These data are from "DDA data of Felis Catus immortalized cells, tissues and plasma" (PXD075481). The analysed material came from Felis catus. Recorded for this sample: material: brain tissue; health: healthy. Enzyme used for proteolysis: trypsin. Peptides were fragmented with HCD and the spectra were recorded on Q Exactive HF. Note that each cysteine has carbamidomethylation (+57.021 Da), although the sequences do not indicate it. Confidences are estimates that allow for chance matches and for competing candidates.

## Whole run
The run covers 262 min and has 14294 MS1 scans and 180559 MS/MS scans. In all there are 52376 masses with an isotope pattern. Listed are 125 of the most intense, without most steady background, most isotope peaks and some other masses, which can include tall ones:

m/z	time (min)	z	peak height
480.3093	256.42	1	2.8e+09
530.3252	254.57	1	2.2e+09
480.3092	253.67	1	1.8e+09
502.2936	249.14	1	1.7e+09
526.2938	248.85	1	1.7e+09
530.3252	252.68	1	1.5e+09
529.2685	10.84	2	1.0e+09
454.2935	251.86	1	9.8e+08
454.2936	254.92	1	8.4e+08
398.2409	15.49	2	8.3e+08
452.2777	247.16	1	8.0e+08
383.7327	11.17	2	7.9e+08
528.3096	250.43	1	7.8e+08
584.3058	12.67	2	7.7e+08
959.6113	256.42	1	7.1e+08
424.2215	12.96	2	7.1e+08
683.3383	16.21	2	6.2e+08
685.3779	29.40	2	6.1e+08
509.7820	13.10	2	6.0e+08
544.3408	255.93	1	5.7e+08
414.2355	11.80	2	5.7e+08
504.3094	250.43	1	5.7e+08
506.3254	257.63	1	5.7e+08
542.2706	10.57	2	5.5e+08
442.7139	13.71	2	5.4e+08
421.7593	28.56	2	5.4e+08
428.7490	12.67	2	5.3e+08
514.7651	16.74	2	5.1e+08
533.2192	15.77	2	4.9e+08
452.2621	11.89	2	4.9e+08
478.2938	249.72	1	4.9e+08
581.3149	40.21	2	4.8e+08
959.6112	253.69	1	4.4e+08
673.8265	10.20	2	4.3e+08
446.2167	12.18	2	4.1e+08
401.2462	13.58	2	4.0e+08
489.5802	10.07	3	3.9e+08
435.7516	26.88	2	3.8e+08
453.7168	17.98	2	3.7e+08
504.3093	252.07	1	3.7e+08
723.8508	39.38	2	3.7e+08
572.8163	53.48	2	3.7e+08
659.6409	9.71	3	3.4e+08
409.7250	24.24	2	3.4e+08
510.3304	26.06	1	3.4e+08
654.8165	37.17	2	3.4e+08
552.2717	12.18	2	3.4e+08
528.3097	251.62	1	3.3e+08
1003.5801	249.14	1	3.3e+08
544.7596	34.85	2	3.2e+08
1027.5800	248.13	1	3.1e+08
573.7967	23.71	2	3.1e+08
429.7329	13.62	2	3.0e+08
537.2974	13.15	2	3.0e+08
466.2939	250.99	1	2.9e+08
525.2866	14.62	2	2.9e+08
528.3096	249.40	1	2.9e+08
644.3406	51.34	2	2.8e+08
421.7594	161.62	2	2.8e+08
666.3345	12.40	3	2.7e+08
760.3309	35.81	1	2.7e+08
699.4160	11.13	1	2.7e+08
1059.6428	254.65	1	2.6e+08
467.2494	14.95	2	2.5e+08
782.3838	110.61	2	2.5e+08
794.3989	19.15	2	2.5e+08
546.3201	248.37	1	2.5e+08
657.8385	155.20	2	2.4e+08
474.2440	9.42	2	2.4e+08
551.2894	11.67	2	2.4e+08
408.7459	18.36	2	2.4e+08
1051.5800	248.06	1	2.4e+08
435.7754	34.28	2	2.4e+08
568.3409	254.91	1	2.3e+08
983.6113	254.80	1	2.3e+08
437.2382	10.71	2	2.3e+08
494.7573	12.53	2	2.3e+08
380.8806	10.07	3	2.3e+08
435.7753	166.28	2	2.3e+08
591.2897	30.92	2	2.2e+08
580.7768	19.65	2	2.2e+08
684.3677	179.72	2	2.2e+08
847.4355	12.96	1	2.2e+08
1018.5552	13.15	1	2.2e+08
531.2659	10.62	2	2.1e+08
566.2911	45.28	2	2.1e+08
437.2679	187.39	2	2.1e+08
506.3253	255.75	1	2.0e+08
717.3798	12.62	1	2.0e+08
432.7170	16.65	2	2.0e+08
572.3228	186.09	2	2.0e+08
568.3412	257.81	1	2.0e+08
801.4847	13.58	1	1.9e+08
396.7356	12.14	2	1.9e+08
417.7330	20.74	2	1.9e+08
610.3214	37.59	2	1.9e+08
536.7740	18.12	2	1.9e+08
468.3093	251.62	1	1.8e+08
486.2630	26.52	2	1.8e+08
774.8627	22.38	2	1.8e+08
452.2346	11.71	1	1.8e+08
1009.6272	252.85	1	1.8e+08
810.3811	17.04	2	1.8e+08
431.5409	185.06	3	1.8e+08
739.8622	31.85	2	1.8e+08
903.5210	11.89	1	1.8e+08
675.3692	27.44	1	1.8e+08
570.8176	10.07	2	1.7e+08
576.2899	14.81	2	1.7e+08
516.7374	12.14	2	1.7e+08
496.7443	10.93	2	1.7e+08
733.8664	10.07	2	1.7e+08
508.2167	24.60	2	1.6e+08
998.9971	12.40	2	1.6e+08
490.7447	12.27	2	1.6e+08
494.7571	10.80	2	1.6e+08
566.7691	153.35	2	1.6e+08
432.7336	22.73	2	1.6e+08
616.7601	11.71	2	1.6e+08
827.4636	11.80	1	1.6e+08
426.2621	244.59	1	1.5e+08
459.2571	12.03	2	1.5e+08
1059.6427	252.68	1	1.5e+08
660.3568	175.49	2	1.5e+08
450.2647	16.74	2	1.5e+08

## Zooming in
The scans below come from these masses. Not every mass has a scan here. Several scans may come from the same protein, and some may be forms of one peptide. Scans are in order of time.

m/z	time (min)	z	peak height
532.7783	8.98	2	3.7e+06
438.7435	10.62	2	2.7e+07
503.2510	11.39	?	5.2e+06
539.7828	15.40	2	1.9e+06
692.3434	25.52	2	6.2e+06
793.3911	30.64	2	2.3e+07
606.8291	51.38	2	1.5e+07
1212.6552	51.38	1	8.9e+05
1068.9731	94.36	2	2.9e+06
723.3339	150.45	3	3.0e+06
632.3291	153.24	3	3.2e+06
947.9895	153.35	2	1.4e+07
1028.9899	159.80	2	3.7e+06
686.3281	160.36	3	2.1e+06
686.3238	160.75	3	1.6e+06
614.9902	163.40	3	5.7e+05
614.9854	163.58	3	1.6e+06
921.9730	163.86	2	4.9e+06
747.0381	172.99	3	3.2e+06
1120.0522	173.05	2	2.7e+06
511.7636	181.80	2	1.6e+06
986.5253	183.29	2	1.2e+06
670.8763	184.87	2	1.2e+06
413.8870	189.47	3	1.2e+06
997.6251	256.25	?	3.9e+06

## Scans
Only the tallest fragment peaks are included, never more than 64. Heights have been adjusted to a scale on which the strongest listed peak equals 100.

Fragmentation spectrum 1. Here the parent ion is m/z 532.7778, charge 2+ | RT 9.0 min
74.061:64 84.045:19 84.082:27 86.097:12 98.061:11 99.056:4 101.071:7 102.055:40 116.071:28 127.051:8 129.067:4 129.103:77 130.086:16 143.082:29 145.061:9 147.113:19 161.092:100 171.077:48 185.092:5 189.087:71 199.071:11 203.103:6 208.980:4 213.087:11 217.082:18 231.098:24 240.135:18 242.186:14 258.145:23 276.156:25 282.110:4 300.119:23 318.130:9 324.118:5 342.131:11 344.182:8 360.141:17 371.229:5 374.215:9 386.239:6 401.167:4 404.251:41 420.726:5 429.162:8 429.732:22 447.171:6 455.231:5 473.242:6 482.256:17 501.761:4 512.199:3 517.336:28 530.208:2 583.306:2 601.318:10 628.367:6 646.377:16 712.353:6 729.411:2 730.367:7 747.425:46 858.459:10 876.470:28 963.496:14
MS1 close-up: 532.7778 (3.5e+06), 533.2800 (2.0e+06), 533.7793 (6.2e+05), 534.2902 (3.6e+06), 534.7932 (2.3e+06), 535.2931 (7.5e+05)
Peak labels:
ion	m/z
y1 +K	147.113
y2 +E	276.156
y3 +K	404.251
y4 +I	517.336
y5 +E	646.377
y6 +T	747.425
y6^2	374.215
y7 +E	876.470
y8 +S	963.496
y8^2	482.256
b2 +TS	189.087
b3 +E	318.130
y1-18	129.103
y1-17	130.086
y2-18	258.145
y3-18	386.239
y5-18	628.367
y6-18	729.411
y7-18	858.459
y7-18^2	429.732
b2-18	171.077
b3-18	300.119
b4-18	401.167
b5-18	530.208
a1	74.061
a2	161.092
int(SE-18)	199.071
int(ET-28)	203.103
int(ET-18)	213.087
int(SE)	217.082
int(ET)	231.098
int(IK)	242.186
int(ETE-18)	342.131
int(TEI)	344.182
int(ETE)	360.141
int(EIK)	371.229
int(SETE)	447.171
immonium E-18	84.045
immonium K-17	84.082
immonium L/I	86.097
immonium E	102.055
Proposed peptides:
  TSETEIKEK, 99%
Source protein: Microtubule-associated protein (MAP2, A0ABI7YUH5)

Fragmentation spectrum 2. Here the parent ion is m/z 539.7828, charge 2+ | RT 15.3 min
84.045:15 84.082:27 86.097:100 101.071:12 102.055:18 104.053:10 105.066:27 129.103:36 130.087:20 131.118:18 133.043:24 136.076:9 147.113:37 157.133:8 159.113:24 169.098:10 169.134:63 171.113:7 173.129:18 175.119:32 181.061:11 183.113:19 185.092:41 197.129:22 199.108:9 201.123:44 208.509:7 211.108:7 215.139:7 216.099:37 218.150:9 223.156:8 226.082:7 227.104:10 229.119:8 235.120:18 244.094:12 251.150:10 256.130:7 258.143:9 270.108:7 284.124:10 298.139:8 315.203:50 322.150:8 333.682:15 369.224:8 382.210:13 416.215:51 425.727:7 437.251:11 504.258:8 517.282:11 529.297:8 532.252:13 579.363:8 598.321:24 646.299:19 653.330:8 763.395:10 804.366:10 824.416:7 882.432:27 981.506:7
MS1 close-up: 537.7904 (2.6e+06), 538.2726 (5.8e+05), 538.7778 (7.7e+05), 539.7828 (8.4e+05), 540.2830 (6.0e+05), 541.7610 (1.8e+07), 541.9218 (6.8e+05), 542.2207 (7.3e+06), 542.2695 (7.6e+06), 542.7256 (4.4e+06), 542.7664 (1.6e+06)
Peak labels:
ion	m/z
y1 +K	147.113
y4 +PGD	416.215
y5 +I	529.297
y6^2 +H	333.682
y7^2 +P	382.210
y8^2 +S	425.727
b2 +EV	229.119
y1-18	129.103
y1-17	130.087
b2-18	211.108
b3-18	298.139
b5-18	532.252
a1	102.055
a2	201.123
int(PGD)	270.108
int(SPH)	322.150
immonium E-18	84.045
immonium K-17	84.082
immonium L/I	86.097
Proposed peptides:
  EVSPHIPGDK, 99%
Source protein: Microtubule-associated protein (MAP2, A0ABI7YUH5)

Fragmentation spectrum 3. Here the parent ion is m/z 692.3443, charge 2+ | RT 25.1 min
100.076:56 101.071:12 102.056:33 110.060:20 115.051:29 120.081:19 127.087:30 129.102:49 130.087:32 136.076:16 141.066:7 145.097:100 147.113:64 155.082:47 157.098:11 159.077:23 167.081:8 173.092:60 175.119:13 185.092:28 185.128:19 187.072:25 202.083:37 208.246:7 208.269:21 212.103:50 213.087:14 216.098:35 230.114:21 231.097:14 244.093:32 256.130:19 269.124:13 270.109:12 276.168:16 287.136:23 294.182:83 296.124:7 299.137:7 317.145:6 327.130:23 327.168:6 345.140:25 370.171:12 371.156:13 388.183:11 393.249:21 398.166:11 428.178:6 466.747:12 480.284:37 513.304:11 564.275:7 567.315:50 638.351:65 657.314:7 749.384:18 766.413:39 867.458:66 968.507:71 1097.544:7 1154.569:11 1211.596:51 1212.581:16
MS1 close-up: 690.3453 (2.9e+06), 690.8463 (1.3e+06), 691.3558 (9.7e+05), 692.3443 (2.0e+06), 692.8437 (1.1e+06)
Peak labels:
ion	m/z
y1 +K	147.113
y2 +F	294.182
y3 +V	393.249
y4 +S	480.284
y5 +S	567.315
y6 +A	638.351
y7 +Q	766.413
y8 +T	867.458
y9 +T	968.507
y10 +E	1097.544
y11 +G	1154.569
y12 +G	1211.596
b2 +AT	173.092
b3 +G	230.114
b4 +G	287.136
y1-18	129.102
y1-17	130.087
y7-17	749.384
b2-18	155.082
b3-18	212.103
b4-18	269.124
b5-18	398.166
a2	145.097
int(GG)	115.051
int(TG-18)	141.066
int(TG)	159.077
int(GE)	187.072
int(ET-18)	213.087
int(TGG)	216.098
int(ET)	231.097
int(GGE)	244.093
int(TGGE)	345.140
int(TQAS)	388.183
immonium Q	101.071
immonium E	102.056
immonium F	120.081
Proposed peptides:
  ATGGETTQASSVFK, 99%
Source protein: Microtubule-associated protein (MAP2, A0ABI7YUH5)

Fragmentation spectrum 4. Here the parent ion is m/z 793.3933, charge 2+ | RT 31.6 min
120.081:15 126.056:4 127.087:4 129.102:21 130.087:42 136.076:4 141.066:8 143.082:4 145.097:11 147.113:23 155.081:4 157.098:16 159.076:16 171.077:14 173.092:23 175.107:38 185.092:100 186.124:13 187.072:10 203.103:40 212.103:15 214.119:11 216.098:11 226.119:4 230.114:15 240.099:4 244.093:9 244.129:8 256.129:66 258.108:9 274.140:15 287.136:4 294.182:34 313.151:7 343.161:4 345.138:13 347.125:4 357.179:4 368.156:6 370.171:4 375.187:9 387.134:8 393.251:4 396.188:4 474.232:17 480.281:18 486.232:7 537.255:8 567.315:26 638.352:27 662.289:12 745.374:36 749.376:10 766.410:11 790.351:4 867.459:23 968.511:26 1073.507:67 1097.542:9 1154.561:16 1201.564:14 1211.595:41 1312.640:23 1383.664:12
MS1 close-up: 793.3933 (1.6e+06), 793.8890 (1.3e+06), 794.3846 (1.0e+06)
Relative to scan 3, the neutral mass is about 202.10 Da heavier. The peaks in common include scan 3's y5, y6, y7, y8, y9, y10, y11 and y12. Moved by the same mass: scan 3's b2 to 375.187 (b4 here).
Peak labels:
ion	m/z
y1 +K	147.113
y2 +F	294.182
y3 +V	393.251
y4 +S	480.281
y5 +S	567.315
y6 +A	638.352
y7 +Q	766.410
y8 +T	867.459
y9 +T	968.511
y10 +E	1097.542
y11 +G	1154.561
y12 +G	1211.595
y13 +T	1312.640
b2 +TT	203.103
b3 +A	274.140
b4 +T	375.187
y1-18	129.102
y1-17	130.087
b2-18	185.092
b3-18	256.129
b4-18	357.179
a2	175.107
int(TG-18)	141.066
int(TA-28)	145.097
int(TA-18)	155.081
int(TG)	159.076
int(TA)	173.092
int(GE)	187.072
int(TQ-18)	212.103
int(TGG)	216.098
int(TQ)	230.114
int(GGE)	244.093
int(QAS)	287.136
int(TGGE)	345.138
immonium F	120.081
Proposed peptides:
  TTATGGETTQASSVFK, 99%
Source protein: Microtubule-associated protein (MAP2, A0ABI7YUH5)

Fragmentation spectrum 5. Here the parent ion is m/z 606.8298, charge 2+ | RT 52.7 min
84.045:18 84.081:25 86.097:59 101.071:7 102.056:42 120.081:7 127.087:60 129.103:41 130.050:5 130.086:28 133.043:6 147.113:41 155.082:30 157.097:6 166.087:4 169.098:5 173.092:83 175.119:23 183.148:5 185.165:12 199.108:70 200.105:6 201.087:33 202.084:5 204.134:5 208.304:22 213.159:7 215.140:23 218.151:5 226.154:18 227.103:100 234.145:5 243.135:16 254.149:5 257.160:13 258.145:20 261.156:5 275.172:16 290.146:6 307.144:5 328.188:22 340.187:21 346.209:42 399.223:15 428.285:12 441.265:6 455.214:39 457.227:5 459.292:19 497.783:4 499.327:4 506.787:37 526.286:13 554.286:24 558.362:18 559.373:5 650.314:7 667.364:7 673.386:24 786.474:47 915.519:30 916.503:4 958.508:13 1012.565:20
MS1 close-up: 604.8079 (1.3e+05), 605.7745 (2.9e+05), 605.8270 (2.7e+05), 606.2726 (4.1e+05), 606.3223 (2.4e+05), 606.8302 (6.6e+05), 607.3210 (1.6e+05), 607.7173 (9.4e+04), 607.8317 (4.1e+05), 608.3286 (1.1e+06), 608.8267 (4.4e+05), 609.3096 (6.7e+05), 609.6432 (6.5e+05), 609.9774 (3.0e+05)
Peak labels:
ion	m/z
y1 +K	147.113
y2 +Q	275.172
y3 +A	346.209
y4 +I	459.292
y5 +V	558.362
y6 +D	673.386
y7 +L	786.474
y8 +E	915.519
y9 +P	1012.565
y9^2	506.787
b2 +AE	201.087
y1-18	129.103
y1-17	130.086
y2-18	257.160
y2-17	258.145
y9-18^2	497.783
a2	173.092
int(VI-28)	185.165
int(EP-28)	199.108
int(AQ)	200.105
int(VI)	213.159
int(EL-28)	215.140
int(EP)	227.103
int(EL)	243.135
int(LDV)	328.188
int(PEL)	340.187
int(DVIA)	399.223
int(PELD)	455.214
int(ELDV)	457.227
int(PELDV)	554.286
int(PELDVI)	667.364
immonium E-18	84.045
immonium K-17	84.081
immonium L/I	86.097
immonium Q	101.071
immonium E	102.056
Proposed peptides:
  AEPELDVIAQK, 99%
Source protein: Microtubule-associated protein (MAP2, A0ABI7YUH5)

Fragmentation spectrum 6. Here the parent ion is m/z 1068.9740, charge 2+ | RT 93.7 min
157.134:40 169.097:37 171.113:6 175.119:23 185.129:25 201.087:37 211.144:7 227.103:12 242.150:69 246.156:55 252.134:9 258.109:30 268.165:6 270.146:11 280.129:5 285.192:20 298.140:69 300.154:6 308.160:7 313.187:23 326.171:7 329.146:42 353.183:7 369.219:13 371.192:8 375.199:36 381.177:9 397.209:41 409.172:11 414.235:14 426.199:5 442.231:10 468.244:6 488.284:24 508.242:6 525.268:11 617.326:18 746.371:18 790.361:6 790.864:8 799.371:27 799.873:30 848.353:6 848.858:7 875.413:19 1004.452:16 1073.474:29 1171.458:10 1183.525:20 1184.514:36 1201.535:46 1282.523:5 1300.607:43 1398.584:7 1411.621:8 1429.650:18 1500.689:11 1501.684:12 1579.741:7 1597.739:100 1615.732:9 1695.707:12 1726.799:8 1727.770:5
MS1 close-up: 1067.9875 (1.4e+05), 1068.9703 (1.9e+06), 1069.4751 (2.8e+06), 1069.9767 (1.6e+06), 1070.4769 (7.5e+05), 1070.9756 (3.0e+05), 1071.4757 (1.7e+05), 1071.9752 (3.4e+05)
Peak labels:
ion	m/z
y1 +R	175.119
y2 +A	246.156
y3 +E	375.199
y4 +I	488.284
y5 +E	617.326
y6 +E	746.371
y7 +E	875.413
y8 +E	1004.452
y9 +S(ph)	1171.458
y11 +VQ	1398.584
y14 +PAE	1695.707
y14^2	848.353
b2 +AI	185.129
b3 +G	242.150
b4 +A	313.187
b5 +E	442.231
y9-98	1073.474
y10-98	1201.535
y11-98	1300.607
y12-98	1429.650
y13-98	1500.689
y14-98	1597.739
y14-98^2	799.371
a2	157.134
a4	285.192
a5	414.235
int(PA)	169.097
int(IG)	171.113
int(AE)	201.087
int(EP)	227.103
int(GAE)	258.109
int(AEP-18)	280.129
int(AEP)	298.140
int(AEV)	300.154
int(IGAE)	371.192
int(PAEV)	397.209
int(PAEVQ)	525.268
y14-98^2 isotope	799.873
y14^2 isotope	848.858
y13-98 isotope	1501.684
Proposed peptides:
  AIGAEPAEVQS(ph)EEEEIEAR, 99%
Source protein: Microtubule-associated protein (MAP2, A0ABI7YUH5)

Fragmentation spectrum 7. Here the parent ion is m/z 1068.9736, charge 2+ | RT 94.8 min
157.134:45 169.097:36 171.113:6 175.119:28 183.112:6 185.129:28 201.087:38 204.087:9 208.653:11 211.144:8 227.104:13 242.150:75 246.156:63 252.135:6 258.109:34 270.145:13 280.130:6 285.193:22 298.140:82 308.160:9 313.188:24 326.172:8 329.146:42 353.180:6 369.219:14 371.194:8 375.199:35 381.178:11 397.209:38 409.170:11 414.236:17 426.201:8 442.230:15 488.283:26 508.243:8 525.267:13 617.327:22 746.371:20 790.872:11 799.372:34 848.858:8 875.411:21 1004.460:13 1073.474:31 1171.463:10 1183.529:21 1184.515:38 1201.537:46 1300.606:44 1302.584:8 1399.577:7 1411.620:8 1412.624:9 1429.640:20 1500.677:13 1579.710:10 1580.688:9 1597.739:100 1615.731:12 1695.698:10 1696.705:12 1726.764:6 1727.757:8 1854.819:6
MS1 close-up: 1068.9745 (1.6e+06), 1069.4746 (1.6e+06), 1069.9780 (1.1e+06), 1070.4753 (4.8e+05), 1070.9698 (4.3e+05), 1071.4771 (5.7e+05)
The same precursor as scan 6. Shared peaks include scan 6's y3, y4, y5, y6, y7, y8, y9 and y14.
Peak labels:
ion	m/z
y1 +R	175.119
y2 +A	246.156
y3 +E	375.199
y4 +I	488.283
y5 +E	617.327
y6 +E	746.371
y7 +E	875.411
y8 +E	1004.460
y9 +S(ph)	1171.463
y14	1695.698
b2 +AI	185.129
b3 +G	242.150
b4 +A	313.188
b5 +E	442.230
y9-98	1073.474
y10-98	1201.537
y11-98	1300.606
y12-98	1429.640
y13-98	1500.677
y14-98	1597.739
y14-98^2	799.372
y15-98	1726.764
a2	157.134
a4	285.193
a5	414.236
int(PA)	169.097
int(IG)	171.113
int(AE)	201.087
int(EP)	227.104
int(GAE)	258.109
int(AEP-18)	280.130
int(AEP)	298.140
int(IGAE)	371.194
int(PAEV)	397.209
int(PAEVQ)	525.267
y14 isotope	1696.705
y15-98 isotope	1727.757
Proposed peptides:
  AIGAEPAEVQS(ph)EEEEIEAR, 99%
Source protein: Microtubule-associated protein (MAP2, A0ABI7YUH5)

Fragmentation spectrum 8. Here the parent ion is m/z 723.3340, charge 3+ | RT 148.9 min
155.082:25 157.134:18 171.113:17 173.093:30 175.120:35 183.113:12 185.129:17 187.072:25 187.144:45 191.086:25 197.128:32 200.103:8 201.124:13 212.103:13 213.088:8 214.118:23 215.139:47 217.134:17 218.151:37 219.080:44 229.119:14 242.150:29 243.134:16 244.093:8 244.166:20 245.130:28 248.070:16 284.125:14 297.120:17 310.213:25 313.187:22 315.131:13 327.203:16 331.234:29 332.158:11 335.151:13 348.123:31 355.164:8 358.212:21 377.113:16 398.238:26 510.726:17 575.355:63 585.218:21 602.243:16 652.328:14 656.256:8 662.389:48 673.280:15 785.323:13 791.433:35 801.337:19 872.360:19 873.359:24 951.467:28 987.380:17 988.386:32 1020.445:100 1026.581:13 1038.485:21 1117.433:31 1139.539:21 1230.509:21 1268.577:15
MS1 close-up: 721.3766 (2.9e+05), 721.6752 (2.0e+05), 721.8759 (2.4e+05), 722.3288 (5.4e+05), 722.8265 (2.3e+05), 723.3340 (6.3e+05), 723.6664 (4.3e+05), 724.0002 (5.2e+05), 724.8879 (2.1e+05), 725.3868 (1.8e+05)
Peak labels:
ion	m/z
y2 +AK	218.151
y3 +L	331.234
y5 +PF	575.355
y6 +S	662.389
y7 +E	791.433
y8 +C	951.467
y9 +S	1038.485
y10 +T	1139.539
y11 +E	1268.577
b2 +AT	173.093
b6	602.243
b7 +A	673.280
b8 +Q	801.337
y2-17	201.124
b2-18	155.082
b3-18	212.103
b6-17	585.218
b7-17	656.256
int(ENA-18)	297.120
int(ENA)	315.131
int(SPF)	332.158
int(PFL)	358.212
int(SCE)	377.113
Proposed peptides:
  ATGEENAQVETSCESPFLAK, 99%
Source protein: Microtubule-associated protein (MAP2, A0ABI7YUH5)

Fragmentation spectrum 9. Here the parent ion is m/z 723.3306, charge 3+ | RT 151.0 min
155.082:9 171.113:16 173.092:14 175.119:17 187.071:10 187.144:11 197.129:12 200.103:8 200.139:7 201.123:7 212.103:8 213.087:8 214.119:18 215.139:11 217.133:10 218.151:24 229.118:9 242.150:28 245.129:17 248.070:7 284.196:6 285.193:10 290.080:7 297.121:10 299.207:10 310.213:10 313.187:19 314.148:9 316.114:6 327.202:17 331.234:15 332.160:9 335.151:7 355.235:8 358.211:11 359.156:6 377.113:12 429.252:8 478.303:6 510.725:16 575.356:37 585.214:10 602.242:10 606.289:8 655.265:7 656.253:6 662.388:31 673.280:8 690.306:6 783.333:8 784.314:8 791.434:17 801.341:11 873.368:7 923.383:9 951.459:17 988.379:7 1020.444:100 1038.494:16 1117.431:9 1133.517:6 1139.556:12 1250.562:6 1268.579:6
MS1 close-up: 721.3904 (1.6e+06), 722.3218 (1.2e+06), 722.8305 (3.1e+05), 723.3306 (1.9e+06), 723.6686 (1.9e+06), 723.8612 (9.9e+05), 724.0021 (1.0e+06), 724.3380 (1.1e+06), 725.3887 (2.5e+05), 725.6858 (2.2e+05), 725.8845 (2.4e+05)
Same precursor as scan 8, but 2 min later. The peaks in common include that scan's y2, y3, y5, y6, y7, y8, y9 and y11.
Peak labels:
ion	m/z
y2 +AK	218.151
y3 +L	331.234
y4 +F	478.303
y5 +P	575.356
y6 +S	662.388
y7 +E	791.434
y8 +C	951.459
y9 +S	1038.494
y11 +ET	1268.579
b2 +AT	173.092
b4 +GE	359.156
b6 +EN	602.242
b7 +A	673.280
b8 +Q	801.341
y2-18	200.139
y2-17	201.123
b2-18	155.082
b3-18	212.103
b6-17	585.214
b7-18	655.265
b7-17	656.253
b8-18	783.333
b8-17	784.314
int(NAQ)	314.148
int(GEE)	316.114
int(SPF)	332.160
int(PFL)	358.211
int(SCE)	377.113
int(PFLA)	429.252
Proposed peptides:
  ATGEENAQVETSCESPFLAK, 99%
Source protein: Microtubule-associated protein (MAP2, A0ABI7YUH5)

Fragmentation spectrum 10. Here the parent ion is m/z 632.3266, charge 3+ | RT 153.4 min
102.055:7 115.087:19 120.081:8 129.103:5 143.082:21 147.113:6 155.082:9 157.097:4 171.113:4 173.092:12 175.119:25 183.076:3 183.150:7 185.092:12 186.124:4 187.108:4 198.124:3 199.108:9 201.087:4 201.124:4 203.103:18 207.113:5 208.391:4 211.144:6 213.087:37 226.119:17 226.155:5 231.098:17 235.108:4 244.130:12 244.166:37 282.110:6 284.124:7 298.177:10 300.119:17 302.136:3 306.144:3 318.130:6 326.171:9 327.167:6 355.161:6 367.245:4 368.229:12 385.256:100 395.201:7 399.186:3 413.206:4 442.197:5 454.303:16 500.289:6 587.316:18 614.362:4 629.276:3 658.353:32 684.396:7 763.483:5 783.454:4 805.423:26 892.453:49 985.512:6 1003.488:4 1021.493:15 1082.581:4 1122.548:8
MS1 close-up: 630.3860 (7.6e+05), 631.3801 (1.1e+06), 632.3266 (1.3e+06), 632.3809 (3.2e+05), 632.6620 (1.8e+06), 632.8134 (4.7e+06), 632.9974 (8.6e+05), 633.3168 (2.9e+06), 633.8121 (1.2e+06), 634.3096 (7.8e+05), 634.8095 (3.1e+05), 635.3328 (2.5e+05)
Peak labels:
ion	m/z
y1 +K	147.113
y2 +P	244.166
y4 +PL	454.303
y6 +TE	684.396
y7 +V	783.454
y9 +SD	985.512
y10 +P	1082.581
b2 +EA	201.087
y1-18	129.103
y2-18	226.155
b2-18	183.076
b9-18	892.453
a1	102.055
a2	173.092
int(PSD-18)	282.110
int(APD)	284.124
int(VTP)	298.177
int(PSD)	300.119
int(SDV)	302.136
int(PDI)	326.171
int(PSDV)	399.186
int(PDIS)	413.206
int(PSDVTE)	629.276
Proposed peptides:
  EAPDISVTPSDVTEPLPK, 90%
Source protein: Microtubule-associated protein (MAP2, A0ABI7YUH5)
Another precursor seems to contribute: AATESFASDPIR (2+, m/z 632.81): b2 143.082, y1 175.119, b3 244.130, y3 385.256, y5 587.316, y6 658.353, y7 805.423, y9 1021.493, y10 1122.548

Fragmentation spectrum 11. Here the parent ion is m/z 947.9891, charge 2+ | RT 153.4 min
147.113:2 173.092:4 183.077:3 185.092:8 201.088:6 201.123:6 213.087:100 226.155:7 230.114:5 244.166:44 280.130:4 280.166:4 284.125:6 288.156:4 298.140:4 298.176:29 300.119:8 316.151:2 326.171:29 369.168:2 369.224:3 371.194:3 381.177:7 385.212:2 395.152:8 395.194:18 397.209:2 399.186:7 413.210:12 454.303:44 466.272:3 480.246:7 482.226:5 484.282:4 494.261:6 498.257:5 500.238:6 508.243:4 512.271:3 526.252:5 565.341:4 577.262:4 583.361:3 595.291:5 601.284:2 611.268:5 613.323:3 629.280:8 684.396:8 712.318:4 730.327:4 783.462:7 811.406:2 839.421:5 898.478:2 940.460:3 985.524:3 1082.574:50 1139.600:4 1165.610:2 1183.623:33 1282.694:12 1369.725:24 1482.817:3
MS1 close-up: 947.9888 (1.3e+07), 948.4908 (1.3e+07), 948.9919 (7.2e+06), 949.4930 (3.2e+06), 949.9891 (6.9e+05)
Same neutral mass as scan 10, in a different charge state and at about the same time. Shared peaks include scan 10's b2, y1, y2, y4, y6, y7, y9 and y10.
Peak labels:
ion	m/z
y1 +K	147.113
y2 +P	244.166
y4 +PL	454.303
y6 +TE	684.396
y7 +V	783.462
y9 +SD	985.524
y10 +P	1082.574
y11 +T	1183.623
y12 +V	1282.694
y13 +S	1369.725
y14 +I	1482.817
b2 +EA	201.088
b3 +P	298.140
b5 +DI	526.252
y2-18	226.155
y5-18	565.341
y11-18	1165.610
b2-18	183.077
b3-18	280.130
b5-18	508.243
a2	173.092
a5	498.257
int(PS)	185.092
int(IS)	201.123
int(PD)	213.087
int(VTP-18)	280.166
int(APD)	284.125
int(SVT)	288.156
int(VTP)	298.176
int(PSD)	300.119
int(DIS)	316.151
int(PDI)	326.171
int(APDI)	397.209
int(PSDV)	399.186
int(PSDVT)	500.238
int(PDISV)	512.271
int(PDISVT)	613.323
int(PSDVTE)	629.280
Proposed peptides:
  EAPDISVTPSDVTEPLPK, 99%
Source protein: Microtubule-associated protein (MAP2, A0ABI7YUH5)

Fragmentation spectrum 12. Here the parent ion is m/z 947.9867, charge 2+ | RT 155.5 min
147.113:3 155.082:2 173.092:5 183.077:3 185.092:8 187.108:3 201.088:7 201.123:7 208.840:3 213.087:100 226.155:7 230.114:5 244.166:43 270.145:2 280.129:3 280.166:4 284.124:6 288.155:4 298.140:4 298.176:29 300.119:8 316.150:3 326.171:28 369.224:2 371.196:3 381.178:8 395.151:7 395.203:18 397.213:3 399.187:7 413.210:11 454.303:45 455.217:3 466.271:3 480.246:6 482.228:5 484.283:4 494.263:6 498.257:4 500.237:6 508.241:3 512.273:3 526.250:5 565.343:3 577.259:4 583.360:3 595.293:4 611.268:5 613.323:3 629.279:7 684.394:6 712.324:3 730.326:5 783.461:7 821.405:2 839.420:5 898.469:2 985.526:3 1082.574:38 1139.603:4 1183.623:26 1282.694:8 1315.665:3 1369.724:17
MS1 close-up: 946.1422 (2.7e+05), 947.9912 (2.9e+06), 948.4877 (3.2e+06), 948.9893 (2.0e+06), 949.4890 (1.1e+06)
The same neutral mass as scan 10, at another charge, but 2 min later. Shared peaks include that scan's b2, y1, y2, y4, y6, y7, y9 and y10.
Peak labels:
ion	m/z
y1 +K	147.113
y2 +P	244.166
y4 +PL	454.303
y6 +TE	684.394
y7 +V	783.461
y9 +SD	985.526
y10 +P	1082.574
y11 +T	1183.623
y12 +V	1282.694
y13 +S	1369.724
b2 +EA	201.088
b3 +P	298.140
b5 +DI	526.250
y2-18	226.155
b2-18	183.077
b3-18	280.129
b5-18	508.241
a2	173.092
a3	270.145
a5	498.257
int(PS)	185.092
int(SV)	187.108
int(IS)	201.123
int(PD)	213.087
int(VTP-18)	280.166
int(APD)	284.124
int(SVT)	288.155
int(VTP)	298.176
int(PSD)	300.119
int(DIS)	316.150
int(PDI)	326.171
int(PSDV)	399.187
int(PSDVT)	500.237
int(PDISV)	512.273
int(PDISVT)	613.323
int(PSDVTE)	629.279
Proposed peptides:
  EAPDISVTPSDVTEPLPK, 99%
Source protein: Microtubule-associated protein (MAP2, A0ABI7YUH5)

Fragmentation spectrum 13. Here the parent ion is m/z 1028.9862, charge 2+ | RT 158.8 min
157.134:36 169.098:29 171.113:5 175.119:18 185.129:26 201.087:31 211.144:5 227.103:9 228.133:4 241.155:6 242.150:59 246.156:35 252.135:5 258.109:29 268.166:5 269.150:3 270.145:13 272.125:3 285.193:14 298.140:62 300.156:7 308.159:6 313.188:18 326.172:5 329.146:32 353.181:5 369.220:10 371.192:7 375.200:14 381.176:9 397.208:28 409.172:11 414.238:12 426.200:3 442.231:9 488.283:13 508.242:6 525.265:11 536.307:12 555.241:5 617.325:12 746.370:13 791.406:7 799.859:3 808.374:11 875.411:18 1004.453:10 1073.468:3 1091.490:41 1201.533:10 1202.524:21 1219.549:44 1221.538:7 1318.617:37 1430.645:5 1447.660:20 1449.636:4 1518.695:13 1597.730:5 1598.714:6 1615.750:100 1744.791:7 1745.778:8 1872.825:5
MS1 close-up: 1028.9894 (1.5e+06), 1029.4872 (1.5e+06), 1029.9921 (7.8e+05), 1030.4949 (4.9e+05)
Against scan 7, the neutral mass is about 79.97 Da lighter. The peaks in common include that scan's y1, y2, y3, y4, y5, y6, y7 and y8. Moved by the same mass: scan 7's y9 to 1091.490, y14 to 1615.750.
Peak labels:
ion	m/z
y1 +R	175.119
y2 +A	246.156
y3 +E	375.200
y4 +I	488.283
y5 +E	617.325
y6 +E	746.370
y7 +E	875.411
y8 +E	1004.453
y9 +S	1091.490
y10 +Q	1219.549
y11 +V	1318.617
y12 +E	1447.660
y13 +A	1518.695
y14 +P	1615.750
y14^2	808.374
y15 +E	1744.791
b2 +AI	185.129
b3 +G	242.150
b4 +A	313.188
b5 +E	442.231
y9-18	1073.468
y10-18	1201.533
y10-17	1202.524
y14-18	1597.730
y14-17	1598.714
y14-17^2	799.859
a2	157.134
a4	285.193
a5	414.238
int(PA)	169.098
int(IG)	171.113
int(AE)	201.087
int(EP)	227.103
int(VQ)	228.133
int(GAE)	258.109
int(AEP)	298.140
int(AEV)	300.156
int(IGAE)	371.192
int(PAEV)	397.208
int(PAEVQ)	525.265
Proposed peptides:
  AIGAEPAEVQSEEEEIEAR, 99%
Source protein: Microtubule-associated protein (MAP2, A0ABI7YUH5)

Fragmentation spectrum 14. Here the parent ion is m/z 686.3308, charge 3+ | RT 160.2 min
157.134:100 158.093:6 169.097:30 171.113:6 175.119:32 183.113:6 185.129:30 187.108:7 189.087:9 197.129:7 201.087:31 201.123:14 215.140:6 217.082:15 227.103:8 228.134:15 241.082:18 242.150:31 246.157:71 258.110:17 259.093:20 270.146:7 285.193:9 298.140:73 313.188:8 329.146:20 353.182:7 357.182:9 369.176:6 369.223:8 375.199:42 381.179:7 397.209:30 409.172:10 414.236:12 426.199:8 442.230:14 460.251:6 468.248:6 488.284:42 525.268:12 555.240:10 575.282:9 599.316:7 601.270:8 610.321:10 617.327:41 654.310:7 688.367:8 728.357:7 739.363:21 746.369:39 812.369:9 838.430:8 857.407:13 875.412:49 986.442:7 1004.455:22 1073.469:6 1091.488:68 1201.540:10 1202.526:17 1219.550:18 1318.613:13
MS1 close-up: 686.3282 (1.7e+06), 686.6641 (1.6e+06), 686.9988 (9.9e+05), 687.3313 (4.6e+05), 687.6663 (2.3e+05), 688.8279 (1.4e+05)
Same neutral mass as scan 13, in a different charge state. Recurring here: that scan's y4, y5, y6, y7, y8, y9, y10 and y11.
Peak labels:
ion	m/z
y1 +R	175.119
y2 +A	246.157
y3 +E	375.199
y4 +I	488.284
y5 +E	617.327
y6 +E	746.369
y7 +E	875.412
y8 +E	1004.455
y9 +S	1091.488
y10 +Q	1219.550
y11 +V	1318.613
b2 +AI	185.129
b3 +G	242.150
b4 +A	313.188
b5 +E	442.230
b7 +PA	610.321
b8 +E	739.363
b9 +V	838.430
y1-17	158.093
y5-18	599.316
y6-18	728.357
y7-18	857.407
y8-18	986.442
y9-18	1073.469
y10-18	1201.540
y10-17	1202.526
y10-18^2	601.270
a2	157.134
a4	285.193
a5	414.236
int(PA)	169.097
int(IG)	171.113
int(SE-28)	189.087
int(AE)	201.087
int(SE)	217.082
int(EP)	227.103
int(VQ)	228.134
int(EE-18)	241.082
int(GAE)	258.110
int(EE)	259.093
int(AEP)	298.140
int(AEPA)	369.176
int(PAEV)	397.209
int(PAEVQ)	525.268
Proposed peptides:
  AIGAEPAEVQSEEEEIEAR, 99%
Source protein: Microtubule-associated protein (MAP2, A0ABI7YUH5)

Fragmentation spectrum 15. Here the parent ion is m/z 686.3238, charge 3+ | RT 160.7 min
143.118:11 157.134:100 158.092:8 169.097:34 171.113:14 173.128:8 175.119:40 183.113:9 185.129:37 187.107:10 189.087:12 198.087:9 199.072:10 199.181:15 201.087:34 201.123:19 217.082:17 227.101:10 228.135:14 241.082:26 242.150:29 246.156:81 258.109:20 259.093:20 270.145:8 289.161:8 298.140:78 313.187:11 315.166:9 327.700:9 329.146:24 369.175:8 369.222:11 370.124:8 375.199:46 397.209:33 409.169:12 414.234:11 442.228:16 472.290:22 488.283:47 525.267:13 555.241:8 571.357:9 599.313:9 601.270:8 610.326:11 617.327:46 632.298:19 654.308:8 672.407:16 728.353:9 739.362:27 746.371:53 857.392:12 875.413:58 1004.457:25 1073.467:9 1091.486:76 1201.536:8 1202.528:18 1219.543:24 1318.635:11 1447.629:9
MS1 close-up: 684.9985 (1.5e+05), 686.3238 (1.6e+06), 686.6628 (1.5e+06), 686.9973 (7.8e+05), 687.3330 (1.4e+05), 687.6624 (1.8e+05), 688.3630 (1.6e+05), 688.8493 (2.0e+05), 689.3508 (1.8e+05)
The same neutral mass as scan 13, at another charge, but 2 min later. Shared peaks include scan 13's y3, y4, y5, y6, y7, y8, y9 and y10.
Peak labels:
ion	m/z
y1 +R	175.119
y2 +A	246.156
y3 +E	375.199
y4 +I	488.283
y5 +E	617.327
y6 +E	746.371
y7 +E	875.413
y8 +E	1004.457
y9 +S	1091.486
y10 +Q	1219.543
b2 +AI	185.129
b3 +G	242.150
b4 +A	313.187
b5 +E	442.228
b7 +PA	610.326
b8 +E	739.362
y1-17	158.092
y5-18	599.313
y6-18	728.353
y9-18	1073.467
y10-18	1201.536
y10-17	1202.528
y10-18^2	601.270
a2	157.134
a5	414.234
int(IG-28)	143.118
int(PA)	169.097
int(IG)	171.113
int(SE-28)	189.087
int(SE-18)	199.072
int(AE)	201.087
int(SE)	217.082
int(EP)	227.101
int(VQ)	228.135
int(EE-18)	241.082
int(GAE)	258.109
int(EE)	259.093
int(AEP)	298.140
int(VQS)	315.166
int(AEPA)	369.175
int(PAEV)	397.209
int(PAEVQ)	525.267
Proposed peptides:
  AIGAEPAEVQSEEEEIEAR, 99%
Source protein: Microtubule-associated protein (MAP2, A0ABI7YUH5)

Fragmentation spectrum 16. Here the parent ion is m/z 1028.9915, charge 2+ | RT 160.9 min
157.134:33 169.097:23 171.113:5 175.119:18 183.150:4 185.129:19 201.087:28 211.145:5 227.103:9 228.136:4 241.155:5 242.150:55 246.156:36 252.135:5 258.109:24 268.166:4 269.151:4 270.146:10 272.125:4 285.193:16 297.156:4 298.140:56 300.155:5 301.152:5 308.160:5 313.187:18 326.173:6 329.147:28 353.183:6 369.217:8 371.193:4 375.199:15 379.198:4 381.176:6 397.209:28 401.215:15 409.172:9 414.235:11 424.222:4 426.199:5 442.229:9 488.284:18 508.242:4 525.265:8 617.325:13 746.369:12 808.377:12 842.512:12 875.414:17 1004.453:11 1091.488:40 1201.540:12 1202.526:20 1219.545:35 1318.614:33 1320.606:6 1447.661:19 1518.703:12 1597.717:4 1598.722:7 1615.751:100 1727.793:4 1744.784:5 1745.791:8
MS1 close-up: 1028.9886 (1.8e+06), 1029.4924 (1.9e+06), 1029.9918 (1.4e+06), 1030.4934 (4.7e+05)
Same neutral mass as scan 14, at another charge. Shared peaks include scan 14's y4, y5, y6, y7, y8, y9, y10 and y11.
Peak labels:
ion	m/z
y1 +R	175.119
y2 +A	246.156
y3 +E	375.199
y4 +I	488.284
y5 +E	617.325
y6 +E	746.369
y7 +E	875.414
y8 +E	1004.453
y9 +S	1091.488
y10 +Q	1219.545
y11 +V	1318.614
y12 +E	1447.661
y13 +A	1518.703
y14 +P	1615.751
y14^2	808.377
y15 +E	1744.784
b2 +AI	185.129
b3 +G	242.150
b4 +A	313.187
b5 +E	442.229
y10-18	1201.540
y10-17	1202.526
y14-17	1598.722
b5-18	424.222
a2	157.134
a4	285.193
a5	414.235
int(PA)	169.097
int(IG)	171.113
int(AE)	201.087
int(EP)	227.103
int(VQ)	228.136
int(GAE)	258.109
int(AEP)	298.140
int(AEV)	300.155
int(IGAE)	371.193
int(PAEV)	397.209
int(PAEVQ)	525.265
y15 isotope	1745.791
Proposed peptides:
  AIGAEPAEVQSEEEEIEAR, 99%
Source protein: Microtubule-associated protein (MAP2, A0ABI7YUH5)

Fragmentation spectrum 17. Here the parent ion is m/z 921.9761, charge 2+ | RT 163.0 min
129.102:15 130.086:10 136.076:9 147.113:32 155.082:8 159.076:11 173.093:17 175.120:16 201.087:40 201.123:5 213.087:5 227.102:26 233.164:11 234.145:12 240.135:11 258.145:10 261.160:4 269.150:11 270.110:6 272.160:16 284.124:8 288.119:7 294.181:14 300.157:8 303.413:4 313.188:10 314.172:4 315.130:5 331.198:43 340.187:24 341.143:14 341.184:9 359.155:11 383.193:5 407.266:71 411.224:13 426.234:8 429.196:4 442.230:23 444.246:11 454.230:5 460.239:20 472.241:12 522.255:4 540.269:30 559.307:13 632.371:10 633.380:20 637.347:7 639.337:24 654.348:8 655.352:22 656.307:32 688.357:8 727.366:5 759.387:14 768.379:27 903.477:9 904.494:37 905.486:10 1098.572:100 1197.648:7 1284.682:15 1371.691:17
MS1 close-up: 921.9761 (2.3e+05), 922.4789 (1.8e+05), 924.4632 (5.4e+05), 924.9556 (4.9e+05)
Peak labels:
ion	m/z
y1 +K	147.113
y2 +S	234.145
y3 +P	331.198
y4 +E	460.239
y5 +V	559.307
y6 +E	688.357
y7 +A	759.387
y10 +PEI	1098.572
y11 +V	1197.648
y12 +S	1284.682
y13 +S	1371.691
b2 +AE	201.087
b4 +TG	359.155
b5 +L	472.241
y1-18	129.102
y1-17	130.086
y3-18	313.188
y3-17	314.172
y4-18	442.230
b3-18	284.124
b4-18	341.143
b5-18	454.230
b8-18	727.366
a2	173.093
a5	444.246
int(TG)	159.076
int(LS)	201.123
int(PE)	227.102
int(GLS-18)	240.135
int(GLS)	258.145
int(ETG-18)	270.110
int(TGL)	272.160
int(ETG)	288.119
int(AEV)	300.157
int(PEI)	340.187
int(PEIA)	411.224
int(AEVE)	429.196
int(PEIAE)	540.269
int(PEIAEV)	639.337
Proposed peptides:
  AETGLSSVPEIAEVEPSK, 99%
Source protein: Microtubule-associated protein (MAP2, A0ABI7YUH5)

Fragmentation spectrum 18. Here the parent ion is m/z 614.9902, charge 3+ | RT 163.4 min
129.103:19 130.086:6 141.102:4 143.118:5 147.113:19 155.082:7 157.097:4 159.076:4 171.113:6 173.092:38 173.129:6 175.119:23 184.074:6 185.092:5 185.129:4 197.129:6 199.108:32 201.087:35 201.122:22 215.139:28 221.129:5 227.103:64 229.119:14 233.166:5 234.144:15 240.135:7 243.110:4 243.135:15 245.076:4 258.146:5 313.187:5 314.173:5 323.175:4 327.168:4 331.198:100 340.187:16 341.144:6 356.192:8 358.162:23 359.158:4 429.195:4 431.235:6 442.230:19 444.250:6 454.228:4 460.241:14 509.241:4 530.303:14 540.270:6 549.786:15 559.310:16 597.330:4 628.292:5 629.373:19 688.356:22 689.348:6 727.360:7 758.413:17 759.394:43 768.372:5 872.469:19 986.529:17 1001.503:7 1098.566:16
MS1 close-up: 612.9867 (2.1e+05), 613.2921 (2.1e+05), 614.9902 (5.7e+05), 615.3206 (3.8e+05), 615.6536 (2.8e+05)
The same neutral mass as scan 17, in a different charge state and at about the same time. Shared peaks include scan 17's y1, y2, y3, y4, y5, y6, y7 and y10.
Peak labels:
ion	m/z
y1 +K	147.113
y2 +S	234.144
y3 +P	331.198
y4 +E	460.241
y5 +V	559.310
y6 +E	688.356
y7 +A	759.394
y8 +I	872.469
y9 +E	1001.503
y10 +P	1098.566
y10^2	549.786
b2 +AE	201.087
b4 +TG	359.158
y1-18	129.103
y1-17	130.086
y3-18	313.187
y3-17	314.173
y3-18^2	157.097
y4-18	442.230
b4-18	341.144
b5-18	454.228
b7-18	628.292
b8-18	727.360
a2	173.092
int(GL-28)	143.118
int(TG)	159.076
int(GL)	171.113
int(LS-28)	173.129
int(PS)	185.092
int(IA)	185.129
int(VP)	197.129
int(PE-28)	199.108
int(LS)	201.122
int(EI-28)	215.139
int(PE)	227.103
int(EV)	229.119
int(GLS-18)	240.135
int(EI)	243.135
int(GLS)	258.146
int(PEI)	340.187
int(EVE)	358.162
int(PEIAE)	540.270
Proposed peptides:
  AETGLSSVPEIAEVEPSK, 99%
Source protein: Microtubule-associated protein (MAP2, A0ABI7YUH5)

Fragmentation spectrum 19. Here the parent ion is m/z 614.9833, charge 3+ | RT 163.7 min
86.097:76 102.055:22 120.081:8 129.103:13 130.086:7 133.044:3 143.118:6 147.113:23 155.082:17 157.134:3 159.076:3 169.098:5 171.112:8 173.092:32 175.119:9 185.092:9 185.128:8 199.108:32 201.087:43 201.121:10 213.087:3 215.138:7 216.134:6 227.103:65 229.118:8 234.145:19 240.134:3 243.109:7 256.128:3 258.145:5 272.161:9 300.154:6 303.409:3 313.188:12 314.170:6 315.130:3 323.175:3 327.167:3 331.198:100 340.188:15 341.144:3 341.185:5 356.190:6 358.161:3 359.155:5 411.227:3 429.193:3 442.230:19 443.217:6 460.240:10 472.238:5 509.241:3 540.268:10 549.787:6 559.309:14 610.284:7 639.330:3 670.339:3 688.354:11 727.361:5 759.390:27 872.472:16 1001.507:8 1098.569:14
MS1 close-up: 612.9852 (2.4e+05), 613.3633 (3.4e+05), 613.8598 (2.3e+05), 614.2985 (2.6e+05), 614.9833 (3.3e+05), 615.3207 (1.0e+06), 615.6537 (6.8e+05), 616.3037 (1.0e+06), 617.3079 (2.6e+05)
The same neutral mass as scan 17, at another charge. The peaks in common include that scan's y1, y2, y3, y4, y5, y6, y7 and y10.
Peak labels:
ion	m/z
y1 +K	147.113
y2 +S	234.145
y3 +P	331.198
y4 +E	460.240
y5 +V	559.309
y6 +E	688.354
y7 +A	759.390
y8 +I	872.472
y9 +E	1001.507
y10 +P	1098.569
y10^2	549.787
b2 +AE	201.087
b4 +TG	359.155
b5 +L	472.238
y1-18	129.103
y1-17	130.086
y2-18	216.134
y3-18	313.188
y3-17	314.170
y4-18	442.230
y4-17	443.217
y6-18	670.339
b4-18	341.144
b8-18	727.361
a2	173.092
int(GL-28)	143.118
int(IA-28)	157.134
int(TG)	159.076
int(GL)	171.112
int(PS)	185.092
int(IA)	185.128
int(PE-28)	199.108
int(PE)	227.103
int(EV)	229.118
int(GLS-18)	240.134
int(GLS)	258.145
int(TGL)	272.161
int(AEV)	300.154
int(PEI)	340.188
int(EVE)	358.161
int(PEIA)	411.227
int(PEIAE)	540.268
immonium L/I	86.097
immonium E	102.055
Proposed peptides:
  AETGLSSVPEIAEVEPSK, 99%
Source protein: Microtubule-associated protein (MAP2, A0ABI7YUH5)

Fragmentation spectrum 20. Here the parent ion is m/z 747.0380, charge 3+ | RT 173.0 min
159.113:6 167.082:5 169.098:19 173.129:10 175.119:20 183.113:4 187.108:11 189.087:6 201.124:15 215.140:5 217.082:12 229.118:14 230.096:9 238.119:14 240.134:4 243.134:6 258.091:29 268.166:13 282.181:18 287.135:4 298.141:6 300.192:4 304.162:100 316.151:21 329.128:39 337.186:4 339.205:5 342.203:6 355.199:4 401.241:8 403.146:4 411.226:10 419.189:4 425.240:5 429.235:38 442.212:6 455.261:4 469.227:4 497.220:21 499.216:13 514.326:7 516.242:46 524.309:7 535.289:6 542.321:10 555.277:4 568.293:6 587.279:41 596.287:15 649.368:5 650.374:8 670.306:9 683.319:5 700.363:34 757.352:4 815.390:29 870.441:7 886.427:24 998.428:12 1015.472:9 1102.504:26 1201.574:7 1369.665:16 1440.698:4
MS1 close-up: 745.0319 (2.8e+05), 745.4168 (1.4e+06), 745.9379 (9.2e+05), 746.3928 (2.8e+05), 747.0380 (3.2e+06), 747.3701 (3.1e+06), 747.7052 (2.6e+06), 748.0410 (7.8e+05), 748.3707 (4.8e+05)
Peak labels:
ion	m/z
y1 +R	175.119
y2 +E	304.162
y3 +D	419.189
y4 +P	516.242
y5 +A	587.279
y6 +L	700.363
y7 +D	815.390
y8 +A	886.427
y9 +E	1015.472
y10 +S	1102.504
y11 +V	1201.574
y13 +PA	1369.665
y14 +A	1440.698
b2 +LS	201.124
b3 +V	300.192
b4 +E	429.235
b5 +I	542.321
b8 +PCA	870.441
y2-17	287.135
y4-17	499.216
b2-18	183.113
b3-18	282.181
b4-18	411.226
b5-18	524.309
a2	173.129
a4	401.241
a5	514.326
int(SV-28)	159.113
int(AP)	169.098
int(SV)	187.108
int(SE-28)	189.087
int(EI-28)	215.140
int(SE)	217.082
int(VE)	229.118
int(PC-28)	230.096
int(APA)	240.134
int(EI)	243.134
int(PC)	258.091
int(PAV)	268.166
int(SVE-18)	298.141
int(SVE)	316.151
int(PCA)	329.128
int(APAV)	339.205
int(VEI)	342.203
int(PAVS)	355.199
int(SEAD)	403.146
int(IPCA)	442.212
int(PCAPA)	497.220
int(PAVSEA)	555.277
int(PCAPAV)	596.287
Proposed peptides:
  LSVEIPCAPAVSEADLAPDER, 99%
Source protein: Microtubule-associated protein (MAP2, A0ABI7YUH5)

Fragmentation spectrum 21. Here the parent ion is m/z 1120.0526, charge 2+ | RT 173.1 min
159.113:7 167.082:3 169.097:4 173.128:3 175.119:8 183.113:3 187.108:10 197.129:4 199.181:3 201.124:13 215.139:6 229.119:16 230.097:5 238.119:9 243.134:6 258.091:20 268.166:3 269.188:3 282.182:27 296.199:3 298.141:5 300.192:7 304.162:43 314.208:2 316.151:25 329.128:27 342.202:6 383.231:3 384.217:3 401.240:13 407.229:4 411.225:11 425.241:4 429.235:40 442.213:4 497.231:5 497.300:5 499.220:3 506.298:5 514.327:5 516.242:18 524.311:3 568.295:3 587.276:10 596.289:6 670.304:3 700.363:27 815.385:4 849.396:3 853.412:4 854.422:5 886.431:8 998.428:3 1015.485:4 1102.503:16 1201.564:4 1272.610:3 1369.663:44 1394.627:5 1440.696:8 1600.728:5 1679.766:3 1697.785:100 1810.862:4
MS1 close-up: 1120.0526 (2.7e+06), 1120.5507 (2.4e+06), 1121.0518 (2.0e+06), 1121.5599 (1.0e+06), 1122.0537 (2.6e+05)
The same neutral mass as scan 20, at another charge and at about the same time. Recurring here: scan 20's y5, y6, y7, y8, y10, y11, y13 and y14.
Peak labels:
ion	m/z
y1 +R	175.119
y2 +E	304.162
y4 +PD	516.242
y5 +A	587.276
y6 +L	700.363
y7 +D	815.385
y8 +A	886.431
y10 +SE	1102.503
y11 +V	1201.564
y12 +A	1272.610
y13 +P	1369.663
y14 +A	1440.696
y15 +C	1600.728
y16 +P	1697.785
y16^2	849.396
y17 +I	1810.862
b2 +LS	201.124
b3 +V	300.192
b4 +E	429.235
y4-17	499.220
y16-18	1679.766
b2-18	183.113
b3-18	282.182
b4-18	411.225
b5-18	524.311
a2	173.128
a4	401.240
int(SV-28)	159.113
int(AP)	169.097
int(SV)	187.108
int(EI-28)	215.139
int(VE)	229.119
int(PC-28)	230.097
int(EI)	243.134
int(PC)	258.091
int(PAV)	268.166
int(SVE-18)	298.141
int(SVE)	316.151
int(PCA)	329.128
int(VEI)	342.202
int(IPCA)	442.213
int(PCAPAV)	596.289
Proposed peptides:
  LSVEIPCAPAVSEADLAPDER, 99%
Source protein: Microtubule-associated protein (MAP2, A0ABI7YUH5)

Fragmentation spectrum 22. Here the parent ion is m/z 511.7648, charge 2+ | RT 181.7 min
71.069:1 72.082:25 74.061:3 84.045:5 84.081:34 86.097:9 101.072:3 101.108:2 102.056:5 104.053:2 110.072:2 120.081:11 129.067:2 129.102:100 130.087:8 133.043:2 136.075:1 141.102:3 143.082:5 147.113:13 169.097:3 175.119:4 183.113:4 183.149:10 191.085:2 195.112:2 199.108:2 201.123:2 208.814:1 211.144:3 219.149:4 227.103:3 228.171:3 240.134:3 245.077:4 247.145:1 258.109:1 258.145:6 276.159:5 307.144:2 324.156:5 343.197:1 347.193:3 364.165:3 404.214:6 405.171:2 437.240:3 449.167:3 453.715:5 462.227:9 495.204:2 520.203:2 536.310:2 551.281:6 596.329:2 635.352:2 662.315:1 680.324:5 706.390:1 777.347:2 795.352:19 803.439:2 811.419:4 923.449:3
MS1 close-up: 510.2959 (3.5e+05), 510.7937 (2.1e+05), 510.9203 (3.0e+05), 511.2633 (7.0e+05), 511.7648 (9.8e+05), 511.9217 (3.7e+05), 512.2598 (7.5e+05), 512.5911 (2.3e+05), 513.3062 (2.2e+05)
Peak labels:
ion	m/z
y1 +K	147.113
y2 +E	276.159
y3 +A	347.193
y4 +G	404.214
y5 +F	551.281
y6 +E	680.324
y7 +D	795.352
y8 +K	923.449
y8^2	462.227
b2 +VK	228.171
b3 +D	343.197
y1-18	129.102
y1-17	130.087
y2-18	258.145
y6-18	662.315
y7-18	777.347
y8-17^2	453.715
b2-17	211.144
int(GAE)	258.109
int(DEFG)	449.167
immonium V	72.082
immonium E-18	84.045
immonium K-17	84.081
immonium K	101.108
immonium E	102.056
immonium F	120.081
Proposed peptides:
  VKDEFGAEK, 99%
Source protein: Microtubule-associated protein (MAP2, A0ABI7YUH5)

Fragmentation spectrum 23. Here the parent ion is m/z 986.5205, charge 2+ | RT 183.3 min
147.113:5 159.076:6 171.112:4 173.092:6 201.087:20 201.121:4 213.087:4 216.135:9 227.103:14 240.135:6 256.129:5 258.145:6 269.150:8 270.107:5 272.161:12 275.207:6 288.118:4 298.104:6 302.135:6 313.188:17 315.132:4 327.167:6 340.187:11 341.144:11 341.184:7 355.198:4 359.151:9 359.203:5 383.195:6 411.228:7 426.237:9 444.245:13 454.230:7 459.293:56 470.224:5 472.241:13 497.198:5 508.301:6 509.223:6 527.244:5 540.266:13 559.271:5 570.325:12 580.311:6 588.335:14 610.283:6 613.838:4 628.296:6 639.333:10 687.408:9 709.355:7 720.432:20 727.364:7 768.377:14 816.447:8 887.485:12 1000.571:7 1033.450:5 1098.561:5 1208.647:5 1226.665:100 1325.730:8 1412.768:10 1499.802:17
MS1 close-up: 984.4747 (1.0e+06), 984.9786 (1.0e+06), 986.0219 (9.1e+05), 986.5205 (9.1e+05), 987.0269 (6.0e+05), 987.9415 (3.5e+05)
Peak labels:
ion	m/z
y1 +K	147.113
y2 +K	275.207
y4 +PS	459.293
y5 +E	588.335
y6 +V	687.408
y7 +E	816.447
y8 +A	887.485
y9 +I	1000.571
y11 +PE	1226.665
y11^2	613.838
y12 +V	1325.730
y13 +S	1412.768
y14 +S	1499.802
b2 +AE	201.087
b3 +T	302.135
b5 +GL	472.241
b6 +S	559.271
y5-18	570.325
y11-18	1208.647
b4-18	341.144
b5-18	454.230
b7-18	628.296
b8-18	727.364
a2	173.092
a5	444.245
int(TG)	159.076
int(GL)	171.112
int(SK)	216.135
int(PE)	227.103
int(GLS-18)	240.135
int(GLS)	258.145
int(ETG-18)	270.107
int(TGL)	272.161
int(ETG)	288.118
int(PSK)	313.188
int(PEI)	340.187
int(PEIAE)	540.266
int(PEIAEV)	639.333
Proposed peptides:
  AETGLSSVPEIAEVEPSKK picked at isotope +1, 99%
Source protein: Microtubule-associated protein (MAP2, A0ABI7YUH5)

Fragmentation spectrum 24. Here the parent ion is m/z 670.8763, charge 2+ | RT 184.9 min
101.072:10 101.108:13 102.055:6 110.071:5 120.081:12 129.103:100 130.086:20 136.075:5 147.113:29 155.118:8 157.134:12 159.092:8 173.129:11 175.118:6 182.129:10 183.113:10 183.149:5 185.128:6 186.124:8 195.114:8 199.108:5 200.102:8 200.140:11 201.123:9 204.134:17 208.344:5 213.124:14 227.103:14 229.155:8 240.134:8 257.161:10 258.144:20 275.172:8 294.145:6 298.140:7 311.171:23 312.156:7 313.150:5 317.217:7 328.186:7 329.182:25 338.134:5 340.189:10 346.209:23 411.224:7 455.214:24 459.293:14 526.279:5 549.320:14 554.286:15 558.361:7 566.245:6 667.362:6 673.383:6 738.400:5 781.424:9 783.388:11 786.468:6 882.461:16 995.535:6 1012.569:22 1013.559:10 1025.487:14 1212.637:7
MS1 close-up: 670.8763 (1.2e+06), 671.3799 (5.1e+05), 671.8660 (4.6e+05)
Relative to scan 5, the neutral mass is about 128.09 Da heavier. Shared peaks include that scan's y1, y2, y3, y4, y5, y6, y7 and y9. Moved by the same mass: that scan's b2 to 329.182 (b3 here).
Peak labels:
ion	m/z
y1 +K	147.113
y2 +Q	275.172
y3 +A	346.209
y4 +I	459.293
y5 +V	558.361
y6 +D	673.383
y7 +L	786.468
y9 +PE	1012.569
y11 +AE	1212.637
b2 +KA	200.140
b3 +E	329.182
b7	783.388
b8 +V	882.461
b9 +I	995.535
y1-18	129.103
y1-17	130.086
y2-18	257.161
y2-17	258.144
b2-18	182.129
b2-17	183.113
b3-18	311.171
b3-17	312.156
a1	101.108
int(AEP)	298.140
int(LDV)	328.186
int(PEL)	340.189
int(PELD)	455.214
int(PELDV)	554.286
int(PELDVI)	667.362
immonium Q	101.072
immonium E	102.055
Proposed peptides:
  KAEPELDVIAQK, 99%
Source protein: Microtubule-associated protein (MAP2, A0ABI7YUH5)

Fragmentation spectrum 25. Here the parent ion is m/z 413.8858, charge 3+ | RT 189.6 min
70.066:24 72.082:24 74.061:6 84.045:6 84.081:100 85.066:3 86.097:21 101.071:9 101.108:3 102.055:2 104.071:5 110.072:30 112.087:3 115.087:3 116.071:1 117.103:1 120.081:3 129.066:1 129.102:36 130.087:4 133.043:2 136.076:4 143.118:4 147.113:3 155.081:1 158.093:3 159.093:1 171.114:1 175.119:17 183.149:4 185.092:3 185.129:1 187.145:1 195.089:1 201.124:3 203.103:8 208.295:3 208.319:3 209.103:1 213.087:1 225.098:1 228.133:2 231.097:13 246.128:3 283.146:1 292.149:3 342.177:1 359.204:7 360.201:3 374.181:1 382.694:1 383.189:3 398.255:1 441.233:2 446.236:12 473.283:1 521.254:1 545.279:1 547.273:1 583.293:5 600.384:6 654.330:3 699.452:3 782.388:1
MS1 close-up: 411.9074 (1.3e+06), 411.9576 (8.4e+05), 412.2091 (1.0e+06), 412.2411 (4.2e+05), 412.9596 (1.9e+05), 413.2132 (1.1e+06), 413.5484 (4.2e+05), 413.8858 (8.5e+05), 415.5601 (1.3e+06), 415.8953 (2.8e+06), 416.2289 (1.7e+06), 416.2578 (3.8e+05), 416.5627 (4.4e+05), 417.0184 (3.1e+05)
Peak labels:
ion	m/z
y1 +R	175.119
y3 +PS	359.204
y4 +S	446.236
y5 +H	583.293
y5^2	292.149
y6 +A	654.330
y7 +Q	782.388
b8^2	441.233
y1-17	158.093
y3-17	342.177
y5-18^2	283.146
y7-18^2	382.694
y7-17^2	383.189
y10-18^2	547.273
a1	101.108
immonium P	70.066
immonium V	72.082
immonium T	74.061
immonium E-18	84.045
immonium K-17	84.081
immonium Q	101.071
immonium E	102.055
immonium H	110.072
immonium R-17	112.087
Proposed peptides:
  KTEVQAHSPSR, 99%
Source protein: Microtubule-associated protein (MAP2, A0ABI7YUH5)

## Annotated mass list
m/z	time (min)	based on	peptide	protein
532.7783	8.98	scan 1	TSETEIKEK	MAP2
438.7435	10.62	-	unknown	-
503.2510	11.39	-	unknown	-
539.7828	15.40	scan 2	EVSPHIPGDK	MAP2
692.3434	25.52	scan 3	ATGGETTQASSVFK	MAP2
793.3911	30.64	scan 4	TTATGGETTQASSVFK	MAP2
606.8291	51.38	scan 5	AEPELDVIAQK	MAP2
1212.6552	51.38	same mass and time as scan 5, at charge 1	AEPELDVIAQK	MAP2
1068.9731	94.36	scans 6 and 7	AIGAEPAEVQS(ph)EEEEIEAR	MAP2
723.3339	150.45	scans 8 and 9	ATGEENAQVETSCESPFLAK	MAP2
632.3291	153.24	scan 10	EAPDISVTPSDVTEPLPK	MAP2
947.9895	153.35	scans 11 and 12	EAPDISVTPSDVTEPLPK	MAP2
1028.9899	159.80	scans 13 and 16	AIGAEPAEVQSEEEEIEAR	MAP2
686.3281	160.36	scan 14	AIGAEPAEVQSEEEEIEAR	MAP2
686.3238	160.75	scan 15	AIGAEPAEVQSEEEEIEAR	MAP2
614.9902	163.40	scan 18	AETGLSSVPEIAEVEPSK	MAP2
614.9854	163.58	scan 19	AETGLSSVPEIAEVEPSK	MAP2
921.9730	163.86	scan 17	AETGLSSVPEIAEVEPSK	MAP2
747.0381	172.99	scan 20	LSVEIPCAPAVSEADLAPDER	MAP2
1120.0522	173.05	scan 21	LSVEIPCAPAVSEADLAPDER	MAP2
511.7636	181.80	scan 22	VKDEFGAEK	MAP2
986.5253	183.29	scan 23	AETGLSSVPEIAEVEPSKK picked at isotope +1	MAP2
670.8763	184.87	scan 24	KAEPELDVIAQK	MAP2
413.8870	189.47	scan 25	KTEVQAHSPSR	MAP2
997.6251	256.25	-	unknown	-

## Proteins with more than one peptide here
- Scans 1, 2, 3, 4, 5, 6, 7, 8, 9, 10, 11, 12, 13, 14, 15, 16, 17, 18, 19, 20, 21, 22, 23, 24 and 25: 14 peptides of Microtubule-associated protein (MAP2, A0ABI7YUH5). These scans cover residues 941-960, 1092-1110, 1185-1214, 1279-1287, 1343-1363, 1380-1416, 1647-1657 and 1680-1695 of its 2001 residues.